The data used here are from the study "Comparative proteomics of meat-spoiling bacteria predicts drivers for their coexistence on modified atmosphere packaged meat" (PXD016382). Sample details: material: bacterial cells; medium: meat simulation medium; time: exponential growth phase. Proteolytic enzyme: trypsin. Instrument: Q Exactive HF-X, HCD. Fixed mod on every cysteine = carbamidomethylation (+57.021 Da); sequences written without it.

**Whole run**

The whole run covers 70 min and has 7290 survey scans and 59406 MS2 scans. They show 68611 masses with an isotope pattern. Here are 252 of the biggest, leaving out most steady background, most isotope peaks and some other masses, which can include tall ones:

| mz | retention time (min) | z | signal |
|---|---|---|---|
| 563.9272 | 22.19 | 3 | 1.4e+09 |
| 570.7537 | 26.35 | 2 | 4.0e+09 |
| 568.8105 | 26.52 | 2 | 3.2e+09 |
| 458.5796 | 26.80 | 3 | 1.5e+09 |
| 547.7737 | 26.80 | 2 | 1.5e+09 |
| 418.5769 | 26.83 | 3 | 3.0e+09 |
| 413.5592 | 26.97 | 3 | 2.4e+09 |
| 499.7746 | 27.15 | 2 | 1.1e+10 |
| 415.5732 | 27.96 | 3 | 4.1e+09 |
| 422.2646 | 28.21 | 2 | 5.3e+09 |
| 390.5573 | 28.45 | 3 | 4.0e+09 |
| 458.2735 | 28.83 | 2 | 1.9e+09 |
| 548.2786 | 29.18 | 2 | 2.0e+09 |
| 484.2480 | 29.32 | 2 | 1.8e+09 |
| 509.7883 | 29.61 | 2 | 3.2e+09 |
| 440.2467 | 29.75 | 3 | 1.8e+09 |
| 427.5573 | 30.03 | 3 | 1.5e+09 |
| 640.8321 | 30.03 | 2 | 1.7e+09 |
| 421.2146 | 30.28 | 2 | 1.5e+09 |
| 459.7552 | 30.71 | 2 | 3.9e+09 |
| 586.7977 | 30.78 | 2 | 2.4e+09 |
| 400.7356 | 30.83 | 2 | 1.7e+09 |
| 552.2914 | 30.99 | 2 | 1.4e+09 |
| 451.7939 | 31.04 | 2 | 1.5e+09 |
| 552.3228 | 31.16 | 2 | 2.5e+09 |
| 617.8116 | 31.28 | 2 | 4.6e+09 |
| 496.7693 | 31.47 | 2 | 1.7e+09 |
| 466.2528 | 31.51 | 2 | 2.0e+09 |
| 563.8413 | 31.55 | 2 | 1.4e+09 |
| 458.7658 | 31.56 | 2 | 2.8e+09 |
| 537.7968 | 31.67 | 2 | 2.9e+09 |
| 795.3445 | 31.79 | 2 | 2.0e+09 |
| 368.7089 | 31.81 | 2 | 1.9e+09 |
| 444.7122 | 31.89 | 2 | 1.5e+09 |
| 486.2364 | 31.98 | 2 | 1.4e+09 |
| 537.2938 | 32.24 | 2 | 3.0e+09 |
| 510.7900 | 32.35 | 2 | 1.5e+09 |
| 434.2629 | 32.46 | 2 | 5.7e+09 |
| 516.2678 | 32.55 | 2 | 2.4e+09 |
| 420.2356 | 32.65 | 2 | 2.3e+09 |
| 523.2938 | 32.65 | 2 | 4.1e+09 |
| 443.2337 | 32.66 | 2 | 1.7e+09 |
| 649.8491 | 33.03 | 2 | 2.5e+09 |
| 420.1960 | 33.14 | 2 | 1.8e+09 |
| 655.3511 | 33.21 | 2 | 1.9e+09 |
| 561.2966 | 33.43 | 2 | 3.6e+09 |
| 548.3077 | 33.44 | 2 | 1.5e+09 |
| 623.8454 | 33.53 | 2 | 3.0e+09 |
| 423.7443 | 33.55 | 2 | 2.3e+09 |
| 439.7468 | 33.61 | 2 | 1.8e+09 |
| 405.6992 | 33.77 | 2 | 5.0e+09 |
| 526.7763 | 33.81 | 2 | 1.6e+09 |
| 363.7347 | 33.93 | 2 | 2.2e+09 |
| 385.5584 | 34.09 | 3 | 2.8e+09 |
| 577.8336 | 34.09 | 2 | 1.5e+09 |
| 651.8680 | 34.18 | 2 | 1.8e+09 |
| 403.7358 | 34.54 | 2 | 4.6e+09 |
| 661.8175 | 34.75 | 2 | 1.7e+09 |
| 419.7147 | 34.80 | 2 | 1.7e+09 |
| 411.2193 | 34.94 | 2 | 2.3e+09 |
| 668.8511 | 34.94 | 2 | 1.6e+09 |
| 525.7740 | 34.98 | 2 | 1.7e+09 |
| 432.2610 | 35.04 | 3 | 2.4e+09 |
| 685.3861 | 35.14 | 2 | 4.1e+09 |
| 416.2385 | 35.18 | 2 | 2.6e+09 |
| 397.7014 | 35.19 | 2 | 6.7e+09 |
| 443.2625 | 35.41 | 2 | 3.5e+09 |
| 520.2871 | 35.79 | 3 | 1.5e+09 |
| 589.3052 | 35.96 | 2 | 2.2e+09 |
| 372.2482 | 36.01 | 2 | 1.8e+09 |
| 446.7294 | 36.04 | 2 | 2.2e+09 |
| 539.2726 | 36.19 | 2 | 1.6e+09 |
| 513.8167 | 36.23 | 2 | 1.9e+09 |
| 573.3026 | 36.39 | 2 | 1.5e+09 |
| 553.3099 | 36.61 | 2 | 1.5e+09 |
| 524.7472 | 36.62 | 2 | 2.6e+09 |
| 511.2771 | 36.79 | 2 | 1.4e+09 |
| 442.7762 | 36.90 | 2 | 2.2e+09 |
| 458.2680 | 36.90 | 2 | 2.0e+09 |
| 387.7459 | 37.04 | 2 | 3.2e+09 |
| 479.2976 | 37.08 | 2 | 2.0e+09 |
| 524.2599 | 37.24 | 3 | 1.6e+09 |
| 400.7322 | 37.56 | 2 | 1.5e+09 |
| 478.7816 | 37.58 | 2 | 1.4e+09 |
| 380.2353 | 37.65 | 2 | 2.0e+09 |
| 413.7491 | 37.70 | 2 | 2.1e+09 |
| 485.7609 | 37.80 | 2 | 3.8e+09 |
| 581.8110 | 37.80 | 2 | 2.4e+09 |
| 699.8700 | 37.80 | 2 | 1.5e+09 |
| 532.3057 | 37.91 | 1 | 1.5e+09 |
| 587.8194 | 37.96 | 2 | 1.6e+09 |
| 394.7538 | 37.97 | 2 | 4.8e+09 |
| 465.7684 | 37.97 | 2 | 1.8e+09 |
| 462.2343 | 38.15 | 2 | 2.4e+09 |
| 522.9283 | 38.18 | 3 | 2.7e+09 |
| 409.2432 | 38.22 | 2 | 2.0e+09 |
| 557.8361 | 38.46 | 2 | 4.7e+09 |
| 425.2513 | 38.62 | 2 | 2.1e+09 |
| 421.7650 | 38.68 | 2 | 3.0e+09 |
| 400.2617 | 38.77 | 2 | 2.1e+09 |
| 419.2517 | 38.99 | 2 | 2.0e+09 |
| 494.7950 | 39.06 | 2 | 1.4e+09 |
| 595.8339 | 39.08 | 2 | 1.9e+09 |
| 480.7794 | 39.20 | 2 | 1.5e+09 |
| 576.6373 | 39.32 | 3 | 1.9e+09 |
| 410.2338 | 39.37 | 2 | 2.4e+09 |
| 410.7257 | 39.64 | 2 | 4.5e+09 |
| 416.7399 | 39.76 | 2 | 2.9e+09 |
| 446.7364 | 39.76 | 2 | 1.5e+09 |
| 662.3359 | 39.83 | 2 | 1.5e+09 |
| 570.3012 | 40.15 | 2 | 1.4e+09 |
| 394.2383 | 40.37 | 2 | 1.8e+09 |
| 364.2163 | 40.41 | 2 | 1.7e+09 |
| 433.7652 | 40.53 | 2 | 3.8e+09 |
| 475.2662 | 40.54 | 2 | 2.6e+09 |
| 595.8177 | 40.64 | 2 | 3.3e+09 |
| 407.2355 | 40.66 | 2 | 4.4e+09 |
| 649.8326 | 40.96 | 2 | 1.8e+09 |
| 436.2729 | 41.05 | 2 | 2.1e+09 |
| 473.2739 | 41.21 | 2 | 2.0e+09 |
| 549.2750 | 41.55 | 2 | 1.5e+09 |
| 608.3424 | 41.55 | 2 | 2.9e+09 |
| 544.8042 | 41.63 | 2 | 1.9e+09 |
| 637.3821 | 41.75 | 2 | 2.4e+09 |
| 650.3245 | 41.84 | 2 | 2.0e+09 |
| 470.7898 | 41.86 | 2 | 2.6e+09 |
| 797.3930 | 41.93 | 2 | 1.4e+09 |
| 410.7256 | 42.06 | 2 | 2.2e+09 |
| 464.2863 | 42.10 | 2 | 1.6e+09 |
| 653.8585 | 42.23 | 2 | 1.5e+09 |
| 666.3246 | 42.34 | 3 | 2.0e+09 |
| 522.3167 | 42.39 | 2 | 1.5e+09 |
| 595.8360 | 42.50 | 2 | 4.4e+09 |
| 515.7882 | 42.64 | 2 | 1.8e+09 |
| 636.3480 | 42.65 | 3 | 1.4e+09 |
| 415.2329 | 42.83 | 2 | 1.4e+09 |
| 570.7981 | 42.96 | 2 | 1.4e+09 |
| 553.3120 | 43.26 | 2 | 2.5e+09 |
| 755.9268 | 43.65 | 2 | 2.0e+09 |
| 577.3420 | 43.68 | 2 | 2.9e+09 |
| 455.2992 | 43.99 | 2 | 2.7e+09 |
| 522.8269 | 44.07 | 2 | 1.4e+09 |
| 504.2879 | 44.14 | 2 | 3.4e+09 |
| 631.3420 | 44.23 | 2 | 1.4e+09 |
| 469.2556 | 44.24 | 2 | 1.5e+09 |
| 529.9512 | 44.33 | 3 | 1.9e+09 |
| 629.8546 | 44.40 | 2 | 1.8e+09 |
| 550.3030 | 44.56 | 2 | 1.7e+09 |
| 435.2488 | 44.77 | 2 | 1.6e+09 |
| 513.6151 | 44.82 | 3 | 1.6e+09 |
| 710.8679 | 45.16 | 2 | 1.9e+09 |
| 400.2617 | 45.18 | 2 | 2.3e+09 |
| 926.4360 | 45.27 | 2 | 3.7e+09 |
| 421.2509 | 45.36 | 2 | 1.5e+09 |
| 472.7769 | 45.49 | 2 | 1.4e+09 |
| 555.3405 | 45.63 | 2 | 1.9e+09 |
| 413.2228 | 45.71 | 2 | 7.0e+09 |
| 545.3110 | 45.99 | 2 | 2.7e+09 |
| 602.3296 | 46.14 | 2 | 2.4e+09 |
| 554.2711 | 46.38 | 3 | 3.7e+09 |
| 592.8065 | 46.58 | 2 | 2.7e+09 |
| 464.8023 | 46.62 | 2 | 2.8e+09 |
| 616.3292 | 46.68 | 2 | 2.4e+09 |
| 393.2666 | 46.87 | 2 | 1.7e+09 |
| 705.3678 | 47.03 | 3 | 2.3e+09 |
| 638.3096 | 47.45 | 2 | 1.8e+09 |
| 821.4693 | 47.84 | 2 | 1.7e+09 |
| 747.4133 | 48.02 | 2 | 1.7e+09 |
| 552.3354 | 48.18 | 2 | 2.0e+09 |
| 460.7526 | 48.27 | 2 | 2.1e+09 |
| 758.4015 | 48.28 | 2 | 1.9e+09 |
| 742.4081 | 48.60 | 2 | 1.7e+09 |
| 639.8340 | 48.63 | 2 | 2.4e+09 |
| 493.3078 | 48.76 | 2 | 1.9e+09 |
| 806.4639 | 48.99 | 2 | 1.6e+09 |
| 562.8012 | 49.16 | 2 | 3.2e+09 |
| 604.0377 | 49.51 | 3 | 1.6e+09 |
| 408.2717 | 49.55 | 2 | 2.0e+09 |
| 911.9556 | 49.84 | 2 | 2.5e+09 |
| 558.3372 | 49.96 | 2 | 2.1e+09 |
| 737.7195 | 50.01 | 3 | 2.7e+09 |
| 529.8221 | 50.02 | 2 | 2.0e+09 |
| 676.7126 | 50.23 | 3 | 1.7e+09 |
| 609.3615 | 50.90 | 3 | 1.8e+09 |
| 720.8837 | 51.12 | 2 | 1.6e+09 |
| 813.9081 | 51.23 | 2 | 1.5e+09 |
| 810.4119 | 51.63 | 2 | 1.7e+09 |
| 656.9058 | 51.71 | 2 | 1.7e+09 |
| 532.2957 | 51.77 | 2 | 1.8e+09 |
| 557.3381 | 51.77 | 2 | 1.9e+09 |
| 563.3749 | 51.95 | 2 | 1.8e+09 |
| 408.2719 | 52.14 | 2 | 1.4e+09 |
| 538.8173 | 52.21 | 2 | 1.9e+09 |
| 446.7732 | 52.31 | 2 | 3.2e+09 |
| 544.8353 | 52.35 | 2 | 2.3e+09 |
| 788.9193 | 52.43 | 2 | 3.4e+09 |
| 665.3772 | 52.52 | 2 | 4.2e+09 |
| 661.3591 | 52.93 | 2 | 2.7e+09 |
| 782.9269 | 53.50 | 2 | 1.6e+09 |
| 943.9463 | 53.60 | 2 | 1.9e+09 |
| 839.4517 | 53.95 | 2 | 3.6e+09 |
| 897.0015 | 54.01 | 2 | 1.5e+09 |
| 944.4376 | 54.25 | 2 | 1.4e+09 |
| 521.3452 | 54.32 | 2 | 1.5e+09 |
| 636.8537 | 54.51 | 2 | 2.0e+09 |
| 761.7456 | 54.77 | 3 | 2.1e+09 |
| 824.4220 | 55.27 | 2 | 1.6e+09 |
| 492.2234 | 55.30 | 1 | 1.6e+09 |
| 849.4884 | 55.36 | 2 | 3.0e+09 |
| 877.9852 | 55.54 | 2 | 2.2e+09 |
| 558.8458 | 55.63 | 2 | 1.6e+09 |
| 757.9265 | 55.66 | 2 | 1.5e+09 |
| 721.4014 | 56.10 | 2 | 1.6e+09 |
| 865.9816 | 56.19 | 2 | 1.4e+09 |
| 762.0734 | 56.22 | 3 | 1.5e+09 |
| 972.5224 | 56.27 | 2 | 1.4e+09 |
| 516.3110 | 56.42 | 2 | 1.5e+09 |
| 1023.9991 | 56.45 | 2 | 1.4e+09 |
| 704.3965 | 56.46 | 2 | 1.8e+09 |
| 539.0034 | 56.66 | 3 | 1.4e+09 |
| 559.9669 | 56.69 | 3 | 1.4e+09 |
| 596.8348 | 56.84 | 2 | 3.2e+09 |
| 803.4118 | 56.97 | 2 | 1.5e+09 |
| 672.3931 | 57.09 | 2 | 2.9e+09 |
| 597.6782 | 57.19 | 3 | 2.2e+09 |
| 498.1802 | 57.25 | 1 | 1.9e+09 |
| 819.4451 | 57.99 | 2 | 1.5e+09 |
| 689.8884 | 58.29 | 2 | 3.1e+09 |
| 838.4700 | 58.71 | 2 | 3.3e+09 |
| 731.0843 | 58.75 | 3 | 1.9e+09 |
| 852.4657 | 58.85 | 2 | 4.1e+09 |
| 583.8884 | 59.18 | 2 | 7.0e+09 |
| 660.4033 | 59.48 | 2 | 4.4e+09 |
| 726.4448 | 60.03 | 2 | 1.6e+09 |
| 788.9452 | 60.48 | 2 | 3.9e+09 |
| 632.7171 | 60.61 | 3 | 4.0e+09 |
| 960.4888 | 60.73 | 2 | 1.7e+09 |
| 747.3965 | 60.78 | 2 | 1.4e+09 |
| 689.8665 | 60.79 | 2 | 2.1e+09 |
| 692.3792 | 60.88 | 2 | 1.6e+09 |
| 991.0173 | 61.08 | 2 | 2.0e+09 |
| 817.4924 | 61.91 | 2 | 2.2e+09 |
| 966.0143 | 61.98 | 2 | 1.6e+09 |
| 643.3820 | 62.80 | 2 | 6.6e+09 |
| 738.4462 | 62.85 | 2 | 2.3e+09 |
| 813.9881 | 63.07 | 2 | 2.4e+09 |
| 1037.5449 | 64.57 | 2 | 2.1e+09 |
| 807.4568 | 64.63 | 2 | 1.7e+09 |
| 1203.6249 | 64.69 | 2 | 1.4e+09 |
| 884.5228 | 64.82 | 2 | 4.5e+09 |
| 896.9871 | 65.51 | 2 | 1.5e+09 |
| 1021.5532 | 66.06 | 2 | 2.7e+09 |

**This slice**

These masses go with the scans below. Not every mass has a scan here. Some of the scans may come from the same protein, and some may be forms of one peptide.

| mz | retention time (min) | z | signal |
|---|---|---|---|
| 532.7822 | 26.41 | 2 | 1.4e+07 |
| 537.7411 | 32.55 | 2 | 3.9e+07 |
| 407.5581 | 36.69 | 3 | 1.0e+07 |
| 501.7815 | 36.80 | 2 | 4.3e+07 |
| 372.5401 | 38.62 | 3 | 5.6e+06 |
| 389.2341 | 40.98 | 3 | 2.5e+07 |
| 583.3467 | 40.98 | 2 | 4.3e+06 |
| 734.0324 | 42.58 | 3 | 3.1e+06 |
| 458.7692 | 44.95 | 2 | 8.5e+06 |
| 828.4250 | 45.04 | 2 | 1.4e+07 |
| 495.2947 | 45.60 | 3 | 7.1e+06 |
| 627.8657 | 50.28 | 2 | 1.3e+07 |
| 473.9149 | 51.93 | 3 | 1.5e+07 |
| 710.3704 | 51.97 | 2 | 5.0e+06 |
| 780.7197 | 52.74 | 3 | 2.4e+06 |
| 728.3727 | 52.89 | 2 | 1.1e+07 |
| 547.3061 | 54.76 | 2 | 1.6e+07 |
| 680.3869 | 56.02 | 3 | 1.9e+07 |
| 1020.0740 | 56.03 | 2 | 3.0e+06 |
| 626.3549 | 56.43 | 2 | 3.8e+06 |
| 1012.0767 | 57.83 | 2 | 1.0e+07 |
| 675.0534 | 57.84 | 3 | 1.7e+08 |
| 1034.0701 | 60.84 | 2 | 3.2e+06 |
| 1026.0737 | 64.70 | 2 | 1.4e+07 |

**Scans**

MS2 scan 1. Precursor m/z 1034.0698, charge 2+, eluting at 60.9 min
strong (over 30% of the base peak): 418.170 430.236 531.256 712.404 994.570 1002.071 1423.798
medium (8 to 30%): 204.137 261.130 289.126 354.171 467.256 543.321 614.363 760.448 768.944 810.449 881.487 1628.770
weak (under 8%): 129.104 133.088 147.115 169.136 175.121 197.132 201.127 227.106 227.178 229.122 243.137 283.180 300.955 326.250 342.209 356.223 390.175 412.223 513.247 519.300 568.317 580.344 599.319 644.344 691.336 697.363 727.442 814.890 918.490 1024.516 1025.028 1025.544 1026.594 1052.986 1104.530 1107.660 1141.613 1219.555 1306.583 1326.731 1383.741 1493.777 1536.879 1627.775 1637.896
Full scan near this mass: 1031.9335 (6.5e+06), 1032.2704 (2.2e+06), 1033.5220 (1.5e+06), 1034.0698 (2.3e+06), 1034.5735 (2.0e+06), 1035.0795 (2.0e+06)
Matched peaks: 418.17 = b(3) | 430.24 = y(4) | 1423.80 = y(14) | 531.26 = b(4) | 1002.07 = p-CH4SO++ | 712.40 = y(14)++ | 289.13 = b(2) | 204.14 = y(2) | 881.49 = y(17)-NH3++ | 467.26 = b(4)-CH4SO | 354.17 = b(3)-CH4SO | 543.32 = y(5) | 810.45 = b(15)-H2O++ | 261.13 = a(2) | 768.94 = y(15)++ | 614.36 = y(6) | 644.34 = b(5) | 1026.59 = y(10) | 243.14 = int IE | 412.22 = y(4)-H2O | 1536.88 = y(15) | 227.18 = int LL | 283.18 = int PGK | 513.25 = b(4)-H2O | 1141.61 = y(11) | 129.10 = y(1)-H2O | 727.44 = y(7) | 1024.52 = b(9)-NH3 | 1326.73 = y(13) | 1637.90 = b(15) | 390.18 = a(3) | 227.11 = int PE | 1025.54 = p-NH3++ | 356.22 = int IEL | 580.34 = b(5)-CH4SO | 568.32 = int PGKDGL | 147.12 = y(1)
Suggested sequence: [Formyl]-M[Oxidation]IELLPGKDGLEIALPEGK (prob. 0.90)
Source protein: Peroxiredoxin (CNY62_01200, A0A1D2LUM2)

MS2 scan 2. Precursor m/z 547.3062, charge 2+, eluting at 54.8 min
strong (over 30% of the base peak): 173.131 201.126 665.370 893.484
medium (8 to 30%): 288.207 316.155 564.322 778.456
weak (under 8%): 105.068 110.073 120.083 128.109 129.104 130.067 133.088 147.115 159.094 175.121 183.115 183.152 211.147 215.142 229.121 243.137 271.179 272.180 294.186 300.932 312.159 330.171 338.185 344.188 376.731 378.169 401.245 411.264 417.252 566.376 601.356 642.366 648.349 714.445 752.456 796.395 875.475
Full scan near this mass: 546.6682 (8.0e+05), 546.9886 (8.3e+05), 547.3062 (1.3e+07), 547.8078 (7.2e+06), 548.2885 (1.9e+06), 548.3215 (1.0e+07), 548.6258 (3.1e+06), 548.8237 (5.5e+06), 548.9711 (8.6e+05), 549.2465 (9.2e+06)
Matched peaks: 173.13 = a(2) | 893.48 = y(7) | 665.37 = y(5) | 201.13 = b(2) | 316.16 = b(3) | 778.46 = y(6) | 288.21 = y(2) | 564.32 = y(4) | 175.12 = y(1) | 229.12 = int ID | 215.14 = int IT | 243.14 = int EI | 417.25 = y(3) | 120.08 = immonium F | 330.17 = int DIT | 875.48 = y(7)-H2O | 378.17 = int TFE | 271.18 = y(2)-NH3 | 648.35 = y(5)-NH3 | 183.12 = b(2)-H2O | 312.16 = int DIT-H2O
Suggested sequence: SIDITFEIR (prob. 0.99)
Source protein: Peroxiredoxin (CNY62_01200, A0A1D2LUM2)

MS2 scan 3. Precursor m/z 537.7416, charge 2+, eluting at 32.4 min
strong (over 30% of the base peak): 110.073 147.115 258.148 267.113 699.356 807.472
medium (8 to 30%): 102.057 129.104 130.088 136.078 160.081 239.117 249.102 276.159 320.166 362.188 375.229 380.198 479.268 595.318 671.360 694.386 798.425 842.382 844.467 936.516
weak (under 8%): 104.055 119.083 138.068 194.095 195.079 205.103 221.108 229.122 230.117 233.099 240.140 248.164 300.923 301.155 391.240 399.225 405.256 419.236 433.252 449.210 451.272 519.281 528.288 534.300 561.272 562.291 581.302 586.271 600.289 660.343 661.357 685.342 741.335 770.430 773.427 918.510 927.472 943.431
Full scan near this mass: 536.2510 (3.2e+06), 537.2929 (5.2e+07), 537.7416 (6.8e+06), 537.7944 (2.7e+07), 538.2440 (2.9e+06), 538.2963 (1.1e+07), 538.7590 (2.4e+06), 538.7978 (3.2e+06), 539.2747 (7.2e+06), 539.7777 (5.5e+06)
Matched peaks: 147.12 = y(1) | 129.10 = y(1)-H2O | 130.09 = y(1)-NH3 | 102.06 = immonium E | 842.38 = y(7) | 104.06 = immonium M | 205.10 = a(2) | 741.34 = y(6) | 581.30 = y(5) | 248.16 = y(2) | 943.43 = y(8) | 233.10 = b(2)
Suggested sequence: MTTCGFETK (prob. 0.90)
Source protein: Uncharacterized protein (BTBSAS_40052, A0A2X0QXV9)
Further peaks fit a co-eluting peptide: HEIVGYVEK, charge 2, m/z 537.29; its peaks: 267.11 = b(2) | 276.16 = y(2) | 375.23 = y(3) | 380.20 = b(3) | 479.27 = b(4) | 595.32 = y(5) | 694.39 = y(6) | 699.36 = b(6) | 798.43 = b(7) | 807.47 = y(7) | 927.47 = b(8) | 936.52 = y(8)

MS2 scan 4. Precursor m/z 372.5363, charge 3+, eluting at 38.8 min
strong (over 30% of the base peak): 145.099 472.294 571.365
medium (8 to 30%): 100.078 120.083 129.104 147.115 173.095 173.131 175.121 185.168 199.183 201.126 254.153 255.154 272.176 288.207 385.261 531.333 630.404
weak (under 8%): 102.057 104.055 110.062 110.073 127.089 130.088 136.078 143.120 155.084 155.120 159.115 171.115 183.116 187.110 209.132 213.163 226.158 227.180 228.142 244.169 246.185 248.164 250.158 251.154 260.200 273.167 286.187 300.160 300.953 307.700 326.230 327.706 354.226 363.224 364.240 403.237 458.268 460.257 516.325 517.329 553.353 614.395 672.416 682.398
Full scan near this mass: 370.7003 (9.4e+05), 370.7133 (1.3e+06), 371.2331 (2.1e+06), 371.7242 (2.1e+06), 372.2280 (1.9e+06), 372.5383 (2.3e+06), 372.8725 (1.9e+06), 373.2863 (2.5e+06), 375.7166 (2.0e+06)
Matched peaks: 255.15 = b(4)-H2O++ | 175.12 = y(1) | 288.21 = y(2) | 364.24 = b(3) | 136.08 = immonium Y | 251.15 = b(2) | 102.06 = immonium E | 460.26 = y(4) | 110.07 = immonium H | 403.24 = y(3)
Suggested sequence: IHIYEGDLR (prob. 0.90)
Source protein: tRNA1(Val) (Adenine(37)-N6)-methyltransferase (trmNF, A0A2X0R151)

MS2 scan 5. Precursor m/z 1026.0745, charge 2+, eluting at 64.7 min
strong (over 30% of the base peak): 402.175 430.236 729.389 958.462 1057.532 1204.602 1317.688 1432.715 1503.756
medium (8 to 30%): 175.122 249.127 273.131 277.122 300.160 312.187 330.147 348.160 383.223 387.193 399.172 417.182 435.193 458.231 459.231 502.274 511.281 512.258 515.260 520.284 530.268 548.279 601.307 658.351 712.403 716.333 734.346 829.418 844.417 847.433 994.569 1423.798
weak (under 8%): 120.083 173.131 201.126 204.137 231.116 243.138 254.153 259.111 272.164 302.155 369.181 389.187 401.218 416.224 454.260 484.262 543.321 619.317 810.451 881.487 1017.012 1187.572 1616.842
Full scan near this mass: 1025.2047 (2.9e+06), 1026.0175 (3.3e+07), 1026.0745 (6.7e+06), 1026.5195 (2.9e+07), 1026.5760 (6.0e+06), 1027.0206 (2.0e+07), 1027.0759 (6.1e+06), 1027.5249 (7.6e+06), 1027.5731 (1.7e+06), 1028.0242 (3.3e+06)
Matched peaks: 402.18 = b(3) | 430.24 = y(4) | 515.26 = b(4) | 1423.80 = y(14) | 712.40 = y(14)++ | 273.13 = b(2) | 204.14 = y(2) | 543.32 = y(5)
Suggested sequence: [Formyl]-MIELLPGKDGLEIALPEGK (prob. 0.35); alternatively other (prob. 0.65)
Source protein: Peroxiredoxin (CNY62_01200, A0A1D2LUM2), if the peptide is right

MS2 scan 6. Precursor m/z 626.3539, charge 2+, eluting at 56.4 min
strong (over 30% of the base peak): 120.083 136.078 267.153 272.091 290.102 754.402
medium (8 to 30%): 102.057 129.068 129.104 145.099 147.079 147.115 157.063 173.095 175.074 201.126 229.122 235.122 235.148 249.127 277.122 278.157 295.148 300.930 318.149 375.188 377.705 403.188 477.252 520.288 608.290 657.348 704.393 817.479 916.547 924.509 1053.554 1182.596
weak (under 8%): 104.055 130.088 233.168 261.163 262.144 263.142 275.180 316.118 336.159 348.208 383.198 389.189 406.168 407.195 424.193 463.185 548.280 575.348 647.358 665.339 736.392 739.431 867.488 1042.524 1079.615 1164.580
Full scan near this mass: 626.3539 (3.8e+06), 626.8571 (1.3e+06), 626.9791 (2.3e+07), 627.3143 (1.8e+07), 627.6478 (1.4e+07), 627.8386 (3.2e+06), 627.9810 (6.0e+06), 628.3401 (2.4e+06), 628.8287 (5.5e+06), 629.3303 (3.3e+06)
Matched peaks: 136.08 = immonium Y | 817.48 = y(7) | 318.15 = b(3)-H2O | 102.06 = immonium E | 916.55 = y(8) | 147.12 = y(1) | 129.10 = y(1)-H2O | 704.39 = y(6) | 145.10 = a(2) | 173.10 = b(2) | 575.35 = y(5) | 1079.62 = y(9) | 336.16 = b(3) | 130.09 = y(1)-NH3 | 262.14 = y(2)
Suggested sequence: ATYVLESILDK (prob. 0.98)
Source protein: Peroxiredoxin (CNY62_01200, A0A1D2LUM2)

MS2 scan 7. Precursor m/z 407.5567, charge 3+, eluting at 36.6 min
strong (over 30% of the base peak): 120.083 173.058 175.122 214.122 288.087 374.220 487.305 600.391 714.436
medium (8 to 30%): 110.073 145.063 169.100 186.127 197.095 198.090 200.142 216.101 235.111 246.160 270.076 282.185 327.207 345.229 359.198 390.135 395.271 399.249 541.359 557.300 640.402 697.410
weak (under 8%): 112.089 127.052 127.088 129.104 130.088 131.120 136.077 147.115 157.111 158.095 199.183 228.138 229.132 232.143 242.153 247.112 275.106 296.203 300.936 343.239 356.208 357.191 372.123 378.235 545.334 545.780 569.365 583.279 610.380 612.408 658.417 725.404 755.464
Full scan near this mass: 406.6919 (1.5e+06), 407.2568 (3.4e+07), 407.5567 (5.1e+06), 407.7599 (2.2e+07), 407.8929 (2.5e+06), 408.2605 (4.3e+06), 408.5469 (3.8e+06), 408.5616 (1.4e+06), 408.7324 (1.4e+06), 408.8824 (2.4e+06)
Matched peaks: 110.07 = immonium H | 359.20 = y(3) | 557.30 = y(5) | 147.12 = y(1) | 545.78 = y(9)-NH3++ | 242.15 = b(2) | 130.09 = y(1)-NH3
Suggested sequence: IQWVHPTPDK (prob. 0.85); alternatively other (prob. 0.15)
Source protein: tRNA1(Val) (Adenine(37)-N6)-methyltransferase (trmNF, A0A2X0R151)

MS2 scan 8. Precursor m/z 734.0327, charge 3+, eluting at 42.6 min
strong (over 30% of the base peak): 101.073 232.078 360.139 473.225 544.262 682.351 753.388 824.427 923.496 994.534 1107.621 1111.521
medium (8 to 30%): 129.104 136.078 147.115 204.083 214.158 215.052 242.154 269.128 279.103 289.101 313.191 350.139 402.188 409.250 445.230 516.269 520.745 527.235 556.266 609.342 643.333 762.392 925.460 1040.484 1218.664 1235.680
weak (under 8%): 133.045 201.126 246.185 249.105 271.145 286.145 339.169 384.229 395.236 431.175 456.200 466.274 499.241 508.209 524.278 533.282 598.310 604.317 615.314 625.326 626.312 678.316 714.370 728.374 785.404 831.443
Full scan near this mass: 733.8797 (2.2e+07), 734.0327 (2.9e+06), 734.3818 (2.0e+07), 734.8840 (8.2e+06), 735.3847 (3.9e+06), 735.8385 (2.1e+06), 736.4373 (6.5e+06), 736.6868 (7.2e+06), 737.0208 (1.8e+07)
Matched peaks: no assignments
Suggested sequence: none found

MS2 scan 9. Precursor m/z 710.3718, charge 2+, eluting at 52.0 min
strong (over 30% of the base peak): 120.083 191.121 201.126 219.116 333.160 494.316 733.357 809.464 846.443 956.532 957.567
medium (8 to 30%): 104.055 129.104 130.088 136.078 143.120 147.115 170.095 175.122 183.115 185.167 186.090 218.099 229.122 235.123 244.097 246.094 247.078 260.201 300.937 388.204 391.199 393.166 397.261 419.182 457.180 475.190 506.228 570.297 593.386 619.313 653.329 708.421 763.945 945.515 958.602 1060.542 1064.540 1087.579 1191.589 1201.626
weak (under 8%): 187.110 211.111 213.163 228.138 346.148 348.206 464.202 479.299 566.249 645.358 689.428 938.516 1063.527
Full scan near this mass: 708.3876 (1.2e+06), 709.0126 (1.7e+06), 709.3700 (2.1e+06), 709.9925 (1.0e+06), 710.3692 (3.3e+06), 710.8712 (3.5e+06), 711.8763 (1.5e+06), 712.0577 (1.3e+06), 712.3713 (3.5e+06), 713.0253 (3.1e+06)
Matched peaks: 494.32 = y(4) | 120.08 = immonium F | 333.16 = b(3) | 956.53 = y(8) | 809.46 = y(7) | 219.12 = b(2) | 191.12 = a(2) | 593.39 = y(5) | 235.12 = int PH | 147.12 = y(1) | 186.09 = int AN | 1087.58 = y(9) | 129.10 = y(1)-H2O | 218.10 = int NM-CO | 104.06 = immonium M | 708.42 = y(6) | 1201.63 = y(10) | 246.09 = int NM | 260.20 = y(2) | 397.26 = y(3) | 393.17 = int NMF | 130.09 = y(1)-NH3 | 348.21 = int PHL | 938.52 = y(8)-H2O | 464.20 = b(4)
Suggested sequence: FANMFTDVPHLK (prob. 0.99)
Source protein: ABC transporter (CNY62_03295, A0A1D2JTI7)
Further peaks fit a co-eluting peptide: EVMDVLNIDSER, charge 2, m/z 710.35; its peaks: 175.12 = y(1) | 229.12 = b(2) | 391.20 = y(3) | 475.19 = b(4) | 506.23 = y(4) | 619.31 = y(5) | 733.36 = y(6) | 846.44 = y(7) | 945.52 = y(8) | 1060.54 = y(9) | 1191.59 = y(10)

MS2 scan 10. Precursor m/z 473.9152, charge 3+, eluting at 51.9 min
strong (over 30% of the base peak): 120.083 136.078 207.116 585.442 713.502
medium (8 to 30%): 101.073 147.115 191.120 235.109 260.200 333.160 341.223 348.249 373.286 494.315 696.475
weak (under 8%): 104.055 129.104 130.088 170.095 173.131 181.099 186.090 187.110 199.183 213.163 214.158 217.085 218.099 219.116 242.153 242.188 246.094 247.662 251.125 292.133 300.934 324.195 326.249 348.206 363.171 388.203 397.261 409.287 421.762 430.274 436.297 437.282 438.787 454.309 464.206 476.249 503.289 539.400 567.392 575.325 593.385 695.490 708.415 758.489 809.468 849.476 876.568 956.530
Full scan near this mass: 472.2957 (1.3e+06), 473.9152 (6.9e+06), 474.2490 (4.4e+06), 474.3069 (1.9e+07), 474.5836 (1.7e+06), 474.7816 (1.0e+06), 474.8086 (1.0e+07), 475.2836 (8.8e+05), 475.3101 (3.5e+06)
Same neutral mass as scan 9, at another charge and at about the same time. Recurring here: that scan's y(1), y(2), y(3), y(4), y(5), y(6), y(7) and y(8).
Matched peaks: 120.08 = immonium F | 494.32 = y(4) | 260.20 = y(2) | 147.12 = y(1) | 191.12 = a(2) | 333.16 = b(3) | 129.10 = y(1)-H2O | 130.09 = y(1)-NH3 | 809.47 = y(7) | 708.42 = y(6) | 219.12 = b(2) | 956.53 = y(8) | 397.26 = y(3) | 593.39 = y(5) | 104.06 = immonium M | 464.21 = b(4) | 247.66 = y(4)++ | 348.21 = int PHL | 242.19 = y(2)-H2O
Suggested sequence: FANMFTDVPHLK (prob. 0.99)
Source protein: ABC transporter (CNY62_03295, A0A1D2JTI7)
Further peaks fit a co-eluting peptide: AYQLVLLK, charge 2, m/z 474.31; its peaks: 235.11 = b(2) | 363.17 = b(3) | 373.29 = y(3) | 575.33 = b(5) | 585.44 = y(5) | 713.50 = y(6) | 876.57 = y(7)

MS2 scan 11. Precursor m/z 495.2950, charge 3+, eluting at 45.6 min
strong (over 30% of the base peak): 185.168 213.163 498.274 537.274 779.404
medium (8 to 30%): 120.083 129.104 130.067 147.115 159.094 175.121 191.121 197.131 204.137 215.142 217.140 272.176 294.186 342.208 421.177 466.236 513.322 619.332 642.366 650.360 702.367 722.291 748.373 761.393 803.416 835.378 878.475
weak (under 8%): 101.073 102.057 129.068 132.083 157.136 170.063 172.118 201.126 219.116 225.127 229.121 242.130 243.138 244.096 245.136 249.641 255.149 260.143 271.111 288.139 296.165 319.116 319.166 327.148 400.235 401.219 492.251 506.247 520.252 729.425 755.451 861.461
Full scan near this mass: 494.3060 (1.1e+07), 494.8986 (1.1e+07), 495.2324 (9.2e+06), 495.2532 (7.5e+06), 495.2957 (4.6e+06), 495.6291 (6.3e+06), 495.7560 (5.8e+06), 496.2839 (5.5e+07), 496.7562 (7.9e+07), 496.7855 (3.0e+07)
Matched peaks: 642.37 = y(5) | 513.32 = y(4) | 175.12 = y(1) | 272.18 = y(2) | 101.07 = immonium Q | 400.24 = y(3) | 729.43 = b(7) | 102.06 = immonium E | 255.15 = y(2)-NH3 | 755.45 = y(6)
Suggested sequence: TKVTIDALEIQPR (prob. 0.90)
Source protein: tRNA1(Val) (Adenine(37)-N6)-methyltransferase (trmNF, A0A2X0R151)
Further peaks fit a co-eluting peptide: LVEIAGDFK, charge 2, m/z 496.28; its peaks: 147.12 = y(1) | 213.16 = b(2) | 294.19 = y(2) | 342.21 = b(3) | 466.24 = y(4) | 537.27 = y(5) | 650.36 = y(6) | 779.40 = y(7) | 878.48 = y(8)

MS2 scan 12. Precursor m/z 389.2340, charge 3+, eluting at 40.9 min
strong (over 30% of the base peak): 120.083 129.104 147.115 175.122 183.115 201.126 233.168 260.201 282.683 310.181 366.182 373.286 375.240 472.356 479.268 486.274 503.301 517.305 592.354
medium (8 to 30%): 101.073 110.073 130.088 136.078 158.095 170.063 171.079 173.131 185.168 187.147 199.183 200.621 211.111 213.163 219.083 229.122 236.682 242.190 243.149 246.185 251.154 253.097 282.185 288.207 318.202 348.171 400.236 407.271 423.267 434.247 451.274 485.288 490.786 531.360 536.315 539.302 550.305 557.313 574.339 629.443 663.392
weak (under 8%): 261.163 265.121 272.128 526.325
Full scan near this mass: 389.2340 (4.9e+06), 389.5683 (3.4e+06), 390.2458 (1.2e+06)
Matched peaks: 375.24 = y(3) | 366.18 = b(3) | 486.27 = y(4)-NH3 | 175.12 = y(1) | 479.27 = b(4) | 503.30 = y(4) | 201.13 = a(2) | 592.35 = b(5) | 574.34 = y(5) | 101.07 = immonium Q | 110.07 = immonium H | 663.39 = b(6) | 211.11 = b(2)-H2O | 288.21 = y(2) | 451.27 = a(4) | 557.31 = y(5)-NH3 | 243.15 = y(4)-H2O++ | 158.10 = y(1)-NH3 | 229.12 = b(2) | 348.17 = b(3)-H2O | 485.29 = y(4)-H2O
Suggested sequence: LDHLLAQSLR (prob. 0.99)
Source protein: tRNA1(Val) (Adenine(37)-N6)-methyltransferase (trmNF, A0A2X0R151)

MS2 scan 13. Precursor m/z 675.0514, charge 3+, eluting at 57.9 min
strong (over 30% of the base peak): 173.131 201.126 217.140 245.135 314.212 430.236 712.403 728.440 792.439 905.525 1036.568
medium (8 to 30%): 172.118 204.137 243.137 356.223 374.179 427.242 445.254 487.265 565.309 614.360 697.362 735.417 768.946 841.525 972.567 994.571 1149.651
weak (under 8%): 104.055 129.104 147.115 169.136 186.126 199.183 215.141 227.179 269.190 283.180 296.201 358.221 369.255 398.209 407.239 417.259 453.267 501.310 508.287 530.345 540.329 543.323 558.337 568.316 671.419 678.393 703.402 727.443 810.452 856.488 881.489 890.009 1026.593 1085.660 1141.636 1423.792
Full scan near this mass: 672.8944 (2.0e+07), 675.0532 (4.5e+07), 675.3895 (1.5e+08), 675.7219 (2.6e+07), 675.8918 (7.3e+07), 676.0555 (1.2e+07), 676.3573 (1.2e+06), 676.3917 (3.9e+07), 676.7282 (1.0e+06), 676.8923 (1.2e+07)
Compared with scan 1, the neutral mass is about 43.99 Da lighter. The peaks in common include that scan's y(5), y(6), y(7), y(10), y(11), y(14), y(14)++ and y(15)++. Moved by the same mass: scan 1's b(2) to 245.14, b(3) to 374.18, b(4) to 487.27.
Matched peaks: 217.14 = a(2) | 712.40 = y(14)++ | 430.24 = y(4) | 245.14 = b(2) | 1036.57 = b(10)-H2O | 374.18 = b(3) | 487.27 = b(4) | 1149.65 = b(11)-H2O | 614.36 = y(6) | 768.95 = y(15)++ | 204.14 = y(2) | 356.22 = int IEL | 104.06 = immonium M | 543.32 = y(5) | 890.01 = y(17)++ | 129.10 = y(1)-H2O | 283.18 = int PGK | 727.44 = y(7) | 147.12 = y(1) | 568.32 = int PGKDGL | 856.49 = y(8) | 1141.64 = y(11) | 398.21 = int PGKD | 1026.59 = y(10) | 1423.79 = y(14) | 186.13 = y(2)-H2O | 703.40 = y(14)-H2O++
Suggested sequence: MIELLPGKDGLEIALPEGK (prob. 0.99)
Source protein: Peroxiredoxin (CNY62_01200, A0A1D2LUM2)

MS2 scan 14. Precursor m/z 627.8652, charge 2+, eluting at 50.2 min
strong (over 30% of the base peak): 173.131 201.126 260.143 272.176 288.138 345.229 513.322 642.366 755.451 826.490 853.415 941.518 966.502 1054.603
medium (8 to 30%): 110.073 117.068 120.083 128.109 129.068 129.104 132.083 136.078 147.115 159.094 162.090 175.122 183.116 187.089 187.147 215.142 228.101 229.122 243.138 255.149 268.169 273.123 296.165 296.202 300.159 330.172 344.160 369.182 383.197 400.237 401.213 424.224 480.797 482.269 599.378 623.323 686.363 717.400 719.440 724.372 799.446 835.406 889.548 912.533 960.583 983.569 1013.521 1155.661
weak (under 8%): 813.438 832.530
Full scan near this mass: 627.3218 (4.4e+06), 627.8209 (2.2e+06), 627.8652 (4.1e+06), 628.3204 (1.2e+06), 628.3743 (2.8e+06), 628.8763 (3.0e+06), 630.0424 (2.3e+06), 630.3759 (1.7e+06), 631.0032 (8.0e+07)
Compared with scan 11, this peptide measures about 229.15 Da lighter. The peaks in common include that scan's y(1), y(2), y(3), y(4), y(5) and y(6).
Matched peaks: 941.52 = y(8) | 642.37 = y(5) | 201.13 = b(2) | 755.45 = y(6) | 826.49 = y(7) | 1054.60 = y(9) | 173.13 = a(2) | 513.32 = y(4) | 272.18 = y(2) | 400.24 = y(3) | 183.12 = b(2)-H2O | 175.12 = y(1) | 300.16 = int IDA | 296.20 = b(3)-H2O | 330.17 = int TID | 482.27 = b(5)-H2O | 1155.66 = y(10) | 255.15 = y(2)-NH3
Suggested sequence: VTIDALEIQPR (prob. 0.99)
Source protein: tRNA1(Val) (Adenine(37)-N6)-methyltransferase (trmNF, A0A2X0R151)
Further peaks fit a co-eluting peptide: TWIETYDGLR, charge 2, m/z 627.32; its peaks: 288.14 = b(2) | 345.23 = y(3) | 623.32 = y(5) | 724.37 = y(6) | 853.42 = y(7) | 966.50 = y(8)

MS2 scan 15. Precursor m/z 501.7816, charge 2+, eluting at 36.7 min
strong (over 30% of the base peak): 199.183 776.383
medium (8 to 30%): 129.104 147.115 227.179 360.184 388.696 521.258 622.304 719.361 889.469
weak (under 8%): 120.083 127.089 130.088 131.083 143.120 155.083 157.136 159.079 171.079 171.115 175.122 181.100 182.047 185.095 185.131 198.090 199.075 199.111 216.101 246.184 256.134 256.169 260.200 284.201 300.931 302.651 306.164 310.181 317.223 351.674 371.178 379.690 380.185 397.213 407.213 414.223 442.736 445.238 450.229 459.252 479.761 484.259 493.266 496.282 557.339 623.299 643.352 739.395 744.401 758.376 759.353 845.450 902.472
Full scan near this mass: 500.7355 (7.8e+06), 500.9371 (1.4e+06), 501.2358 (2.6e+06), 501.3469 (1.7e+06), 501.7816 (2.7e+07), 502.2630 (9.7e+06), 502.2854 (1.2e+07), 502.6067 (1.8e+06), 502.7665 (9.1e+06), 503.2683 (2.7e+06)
Matched peaks: 776.38 = y(7) | 199.18 = a(2) | 360.18 = y(6)++ | 227.18 = b(2) | 719.36 = y(6) | 622.30 = y(5) | 889.47 = y(8) | 388.70 = y(7)++ | 521.26 = y(4) | 379.69 = y(7)-H2O++ | 127.09 = int GP-CO | 302.65 = y(5)-H2O++ | 493.27 = p-NH3++ | 175.12 = y(1) | 759.35 = y(7)-NH3 | 407.21 = y(3) | 155.08 = int GP | 284.20 = b(3) | 171.12 = int LG | 758.38 = y(7)-H2O | 380.19 = y(7)-NH3++ | 143.12 = int LG-CO | 306.16 = y(2) | 256.13 = int GPT | 198.09 = int TN-H2O | 216.10 = int TN | 445.24 = y(8)++ | 199.11 = int PT | 351.67 = y(6)-NH3++ | 181.10 = int PT-H2O
Suggested sequence: LLGPTNTMR (prob. 0.99)
Source protein: Uncharacterized protein (BTBSAS_40052, A0A2X0QXV9)
Further peaks fit a co-eluting peptide: TGTTFVSYK, charge 2, m/z 502.26; its peaks: 147.12 = y(1) | 159.08 = b(2) | 310.18 = y(2) | 397.21 = y(3) | 496.28 = y(4) | 643.35 = y(5) | 744.40 = y(6) | 845.45 = y(7) | 902.47 = y(8)

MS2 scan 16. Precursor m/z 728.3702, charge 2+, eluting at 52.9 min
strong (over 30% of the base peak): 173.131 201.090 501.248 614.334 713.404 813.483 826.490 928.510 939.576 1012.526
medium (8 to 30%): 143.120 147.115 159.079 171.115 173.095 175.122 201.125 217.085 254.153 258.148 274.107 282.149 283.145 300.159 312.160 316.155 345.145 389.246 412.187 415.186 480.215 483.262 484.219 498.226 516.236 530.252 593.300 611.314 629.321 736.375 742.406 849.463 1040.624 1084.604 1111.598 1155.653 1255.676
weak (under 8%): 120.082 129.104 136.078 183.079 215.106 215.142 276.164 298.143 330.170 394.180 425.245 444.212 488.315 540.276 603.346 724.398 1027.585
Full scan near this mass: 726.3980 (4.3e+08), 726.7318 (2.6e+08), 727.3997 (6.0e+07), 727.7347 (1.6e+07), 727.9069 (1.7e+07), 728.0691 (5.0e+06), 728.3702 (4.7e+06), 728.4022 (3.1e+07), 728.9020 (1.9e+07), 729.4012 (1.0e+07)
Matched peaks: 1012.53 = y(8) | 175.12 = y(1) | 345.15 = b(4) | 274.11 = b(3) | 736.38 = y(6) | 849.46 = y(7) | 159.08 = b(2) | 1111.60 = y(9) | 444.21 = b(5) | 136.08 = immonium Y
Suggested sequence: SADAVYLTVMETR (prob. 0.99)
Source protein: ABC transporter (CNY62_03295, A0A1D2JTI7)
Further peaks fit a co-eluting peptide: EAVDTLIVIPNDR, charge 2, m/z 727.91; its peaks: 201.09 = b(2) | 300.16 = b(3) | 415.19 = b(4) | 501.25 = y(4) | 516.24 = b(5) | 614.33 = y(5) | 629.32 = b(6) | 713.40 = y(6) | 742.41 = b(7) | 826.49 = y(7) | 939.58 = y(8) | 1040.62 = y(9) | 1155.65 = y(10)

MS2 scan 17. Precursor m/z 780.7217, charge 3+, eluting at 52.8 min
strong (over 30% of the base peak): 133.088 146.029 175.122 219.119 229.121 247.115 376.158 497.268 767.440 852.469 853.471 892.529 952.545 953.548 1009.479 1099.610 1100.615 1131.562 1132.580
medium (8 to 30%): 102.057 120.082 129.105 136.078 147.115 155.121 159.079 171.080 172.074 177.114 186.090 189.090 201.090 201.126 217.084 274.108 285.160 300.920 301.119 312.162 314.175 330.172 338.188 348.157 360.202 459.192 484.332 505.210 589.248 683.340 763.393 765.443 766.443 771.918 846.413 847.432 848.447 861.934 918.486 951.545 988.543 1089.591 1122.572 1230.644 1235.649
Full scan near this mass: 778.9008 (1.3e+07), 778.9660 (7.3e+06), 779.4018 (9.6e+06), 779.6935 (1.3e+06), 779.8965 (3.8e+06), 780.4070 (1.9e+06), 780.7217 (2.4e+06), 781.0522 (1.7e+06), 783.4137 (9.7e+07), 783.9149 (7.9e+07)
Matched peaks: 219.12 = a(2) | 247.12 = b(2) | 1009.48 = y(7) | 175.12 = y(1) | 497.27 = y(4) | 376.16 = b(3) | 136.08 = immonium Y | 846.41 = y(6) | 861.93 = y(14)++ | 1122.57 = y(8) | 360.20 = y(3) | 1235.65 = y(9) | 102.06 = immonium E | 312.16 = b(3)-CH4SO
Suggested sequence: M[Oxidation]VEEITNSGQLLYYWHQGR (prob. 0.99)
Source protein: Uncharacterized protein (BTBSAS_40052, A0A2X0QXV9)

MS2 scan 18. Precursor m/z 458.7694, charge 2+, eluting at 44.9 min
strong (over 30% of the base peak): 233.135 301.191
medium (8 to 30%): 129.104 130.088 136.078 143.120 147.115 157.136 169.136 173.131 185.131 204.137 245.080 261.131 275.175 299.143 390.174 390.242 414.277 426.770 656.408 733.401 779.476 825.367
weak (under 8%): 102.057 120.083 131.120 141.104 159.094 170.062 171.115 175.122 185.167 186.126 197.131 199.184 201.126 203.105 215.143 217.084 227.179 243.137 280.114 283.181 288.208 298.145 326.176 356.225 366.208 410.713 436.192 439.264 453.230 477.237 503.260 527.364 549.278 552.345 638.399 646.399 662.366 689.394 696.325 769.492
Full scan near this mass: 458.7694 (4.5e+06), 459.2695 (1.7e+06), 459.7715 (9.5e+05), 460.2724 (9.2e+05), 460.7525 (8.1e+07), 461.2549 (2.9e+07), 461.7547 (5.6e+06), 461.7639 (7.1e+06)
Matched peaks: 301.19 = y(3) | 233.14 = a(2) | 129.10 = y(1)-H2O | 426.77 = p-CH4SO++ | 204.14 = y(2) | 147.12 = y(1) | 656.41 = y(6) | 390.17 = b(3) | 261.13 = b(2) | 414.28 = y(4) | 130.09 = y(1)-NH3 | 199.18 = int LL-CO | 552.35 = b(5)-CH4SO | 527.36 = y(5) | 243.14 = int IE | 283.18 = y(3)-H2O | 503.26 = b(4) | 197.13 = b(2)-CH4SO | 215.14 = int IE-CO | 638.40 = y(6)-H2O | 186.13 = y(2)-H2O | 102.06 = immonium E | 439.26 = b(4)-CH4SO | 356.23 = int IEL | 769.49 = y(7) | 227.18 = int LL | 326.18 = b(3)-CH4SO
Suggested sequence: M[Oxidation]IELLPGK (prob. 0.99)
Source protein: Peroxiredoxin (CNY62_01200, A0A1D2LUM2)

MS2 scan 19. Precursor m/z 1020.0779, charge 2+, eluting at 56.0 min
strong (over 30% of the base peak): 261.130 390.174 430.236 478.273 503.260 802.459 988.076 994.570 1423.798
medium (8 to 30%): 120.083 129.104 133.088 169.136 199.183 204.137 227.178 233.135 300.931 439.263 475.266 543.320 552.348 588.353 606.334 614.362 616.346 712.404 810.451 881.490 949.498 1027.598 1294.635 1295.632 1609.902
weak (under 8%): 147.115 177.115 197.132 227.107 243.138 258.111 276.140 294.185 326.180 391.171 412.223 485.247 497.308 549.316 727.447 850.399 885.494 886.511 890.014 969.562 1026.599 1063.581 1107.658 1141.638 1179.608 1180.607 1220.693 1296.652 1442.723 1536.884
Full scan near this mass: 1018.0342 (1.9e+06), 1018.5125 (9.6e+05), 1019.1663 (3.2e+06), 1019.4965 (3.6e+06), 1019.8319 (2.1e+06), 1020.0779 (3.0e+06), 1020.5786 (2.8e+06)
Relative to scan 13, this peptide measures about 16.01 Da heavier. Shared peaks include scan 13's y(4), y(5), y(6), y(7), y(10), y(14), y(14)++ and y(17)++.
Matched peaks: 430.24 = y(4) | 1423.80 = y(14) | 503.26 = b(4) | 988.08 = p-CH4SO++ | 390.17 = b(3) | 261.13 = b(2) | 616.35 = b(5) | 439.26 = b(4)-CH4SO | 204.14 = y(2) | 233.14 = a(2) | 881.49 = b(8)-NH3 | 199.18 = int LL-CO | 712.40 = y(14)++ | 543.32 = y(5) | 1609.90 = b(15) | 588.35 = a(5) | 614.36 = y(6) | 227.18 = int LL | 475.27 = a(4) | 552.35 = b(5)-CH4SO | 129.10 = y(1)-H2O | 147.12 = y(1) | 1536.88 = y(15) | 1026.60 = y(10) | 412.22 = y(4)-H2O | 485.25 = b(4)-H2O | 727.45 = y(7) | 197.13 = b(2)-CH4SO | 243.14 = int IE | 227.11 = int PE | 890.01 = y(17)++
Suggested sequence: M[Oxidation]IELLPGKDGLEIALPEGK (prob. 0.99)
Source protein: Peroxiredoxin (CNY62_01200, A0A1D2LUM2)

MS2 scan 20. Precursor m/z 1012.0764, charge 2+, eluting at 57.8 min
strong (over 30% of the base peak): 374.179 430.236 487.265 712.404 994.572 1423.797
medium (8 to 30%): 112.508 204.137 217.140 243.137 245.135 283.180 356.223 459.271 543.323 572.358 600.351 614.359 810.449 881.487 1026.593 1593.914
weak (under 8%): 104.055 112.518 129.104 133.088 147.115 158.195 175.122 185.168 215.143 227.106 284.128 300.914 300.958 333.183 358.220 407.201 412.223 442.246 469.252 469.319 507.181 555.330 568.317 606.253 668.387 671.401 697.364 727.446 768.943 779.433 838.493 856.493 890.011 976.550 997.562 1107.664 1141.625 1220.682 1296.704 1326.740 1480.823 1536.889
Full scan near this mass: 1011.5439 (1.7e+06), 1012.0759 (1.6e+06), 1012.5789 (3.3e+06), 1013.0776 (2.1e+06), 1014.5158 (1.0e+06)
The same neutral mass as scan 13, in a different charge state and at about the same time. The peaks in common include scan 13's y(7), y(8), y(10), y(11), y(14), y(14)++, y(15)++ and y(17)++.
Matched peaks: 430.24 = y(4) | 487.27 = b(4) | 1423.80 = y(14) | 374.18 = b(3) | 712.40 = y(14)++ | 245.14 = b(2) | 204.14 = y(2) | 217.14 = a(2) | 356.22 = int IEL | 600.35 = b(5) | 459.27 = a(4) | 543.32 = y(5) | 243.14 = int IE | 614.36 = y(6) | 1593.91 = b(15) | 572.36 = a(5) | 283.18 = int PGK | 1026.59 = y(10) | 768.94 = y(15)++ | 412.22 = y(4)-H2O | 129.10 = y(1)-H2O | 1141.63 = y(11) | 727.45 = y(7) | 1326.74 = y(13) | 284.13 = int PEG | 1536.89 = y(15) | 227.11 = int PE | 568.32 = int PGKDGL | 890.01 = y(17)++ | 1480.82 = b(14) | 856.49 = y(8) | 469.25 = b(4)-H2O | 1296.70 = b(12) | 997.56 = b(9) | 147.12 = y(1) | 104.06 = immonium M | 333.18 = y(3) | 215.14 = int IE-CO
Suggested sequence: MIELLPGKDGLEIALPEGK (prob. 0.99)
Source protein: Peroxiredoxin (CNY62_01200, A0A1D2LUM2)

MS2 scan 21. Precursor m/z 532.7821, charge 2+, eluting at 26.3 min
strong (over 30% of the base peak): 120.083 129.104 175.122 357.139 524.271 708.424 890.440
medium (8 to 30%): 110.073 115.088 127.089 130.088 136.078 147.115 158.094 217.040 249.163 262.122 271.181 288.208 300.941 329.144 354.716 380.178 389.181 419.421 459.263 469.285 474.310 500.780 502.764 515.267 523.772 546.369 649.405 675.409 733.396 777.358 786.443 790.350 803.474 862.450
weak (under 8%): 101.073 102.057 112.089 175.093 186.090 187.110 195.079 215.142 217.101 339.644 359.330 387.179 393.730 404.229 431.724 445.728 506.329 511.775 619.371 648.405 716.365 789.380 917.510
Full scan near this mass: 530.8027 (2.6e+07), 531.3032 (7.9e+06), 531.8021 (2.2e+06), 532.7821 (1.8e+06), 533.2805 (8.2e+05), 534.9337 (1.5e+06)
Matched peaks: no assignments
Suggested sequence: none found

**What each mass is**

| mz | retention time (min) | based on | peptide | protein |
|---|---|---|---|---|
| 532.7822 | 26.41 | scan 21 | unknown | - |
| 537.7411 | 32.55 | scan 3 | MTTCGFETK | Uncharacterized protein (A0A2X0QXV9) |
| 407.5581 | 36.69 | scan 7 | IQWVHPTPDK | trmNF |
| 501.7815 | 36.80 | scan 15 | LLGPTNTMR | Uncharacterized protein (A0A2X0QXV9) |
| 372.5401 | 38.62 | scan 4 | IHIYEGDLR | trmNF |
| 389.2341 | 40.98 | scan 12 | LDHLLAQSLR | trmNF |
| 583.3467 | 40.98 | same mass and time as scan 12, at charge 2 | LDHLLAQSLR | trmNF |
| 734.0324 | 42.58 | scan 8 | unknown | - |
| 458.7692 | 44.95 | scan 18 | M[Oxidation]IELLPGK | Peroxiredoxin (A0A1D2LUM2) |
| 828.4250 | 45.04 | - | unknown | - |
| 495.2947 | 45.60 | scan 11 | TKVTIDALEIQPR | trmNF |
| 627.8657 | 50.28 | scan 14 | VTIDALEIQPR | trmNF |
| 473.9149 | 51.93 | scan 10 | FANMFTDVPHLK | ABC transporter (A0A1D2JTI7) |
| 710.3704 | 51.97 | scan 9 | FANMFTDVPHLK | ABC transporter (A0A1D2JTI7) |
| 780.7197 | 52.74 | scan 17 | M[Oxidation]VEEITNSGQLLYYWHQGR | Uncharacterized protein (A0A2X0QXV9) |
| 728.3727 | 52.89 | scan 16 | SADAVYLTVMETR | ABC transporter (A0A1D2JTI7) |
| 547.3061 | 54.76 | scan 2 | SIDITFEIR | Peroxiredoxin (A0A1D2LUM2) |
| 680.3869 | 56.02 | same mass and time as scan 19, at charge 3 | M[Oxidation]IELLPGKDGLEIALPEGK | Peroxiredoxin (A0A1D2LUM2) |
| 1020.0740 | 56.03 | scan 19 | M[Oxidation]IELLPGKDGLEIALPEGK | Peroxiredoxin (A0A1D2LUM2) |
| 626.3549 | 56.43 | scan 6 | ATYVLESILDK | Peroxiredoxin (A0A1D2LUM2) |
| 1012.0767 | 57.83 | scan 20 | MIELLPGKDGLEIALPEGK | Peroxiredoxin (A0A1D2LUM2) |
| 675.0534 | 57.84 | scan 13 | MIELLPGKDGLEIALPEGK | Peroxiredoxin (A0A1D2LUM2) |
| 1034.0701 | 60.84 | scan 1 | [Formyl]-M[Oxidation]IELLPGKDGLEIALPEGK | Peroxiredoxin (A0A1D2LUM2) |
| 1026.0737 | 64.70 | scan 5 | [Formyl]-MIELLPGKDGLEIALPEGK (only a guess) | Peroxiredoxin (A0A1D2LUM2), if the peptide is right |

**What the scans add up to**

- Scans 1, 2, 6, 13, 18, 19 and 20: 4 peptides of Peroxiredoxin (CNY62_01200, A0A1D2LUM2). These scans cover residues 1-19, 42-52 and 79-87 of its 127 residues. Scan 5 may belong here too.
- Scans 3, 15 and 17: 3 peptides of Uncharacterized protein (BTBSAS_40052, A0A2X0QXV9). These scans cover residues 32-68 of its 96 residues.
- Scans 4, 7, 11, 12 and 14: 5 peptides of tRNA1(Val) (Adenine(37)-N6)-methyltransferase (trmNF, A0A2X0R151). These scans cover residues 11-20, 68-80, 98-106 and 195-204 of its 247 residues.
- Scans 9, 10 and 16: 2 peptides of ABC transporter (CNY62_03295, A0A1D2JTI7). These scans cover residues 80-92 and 230-241 of its 403 residues.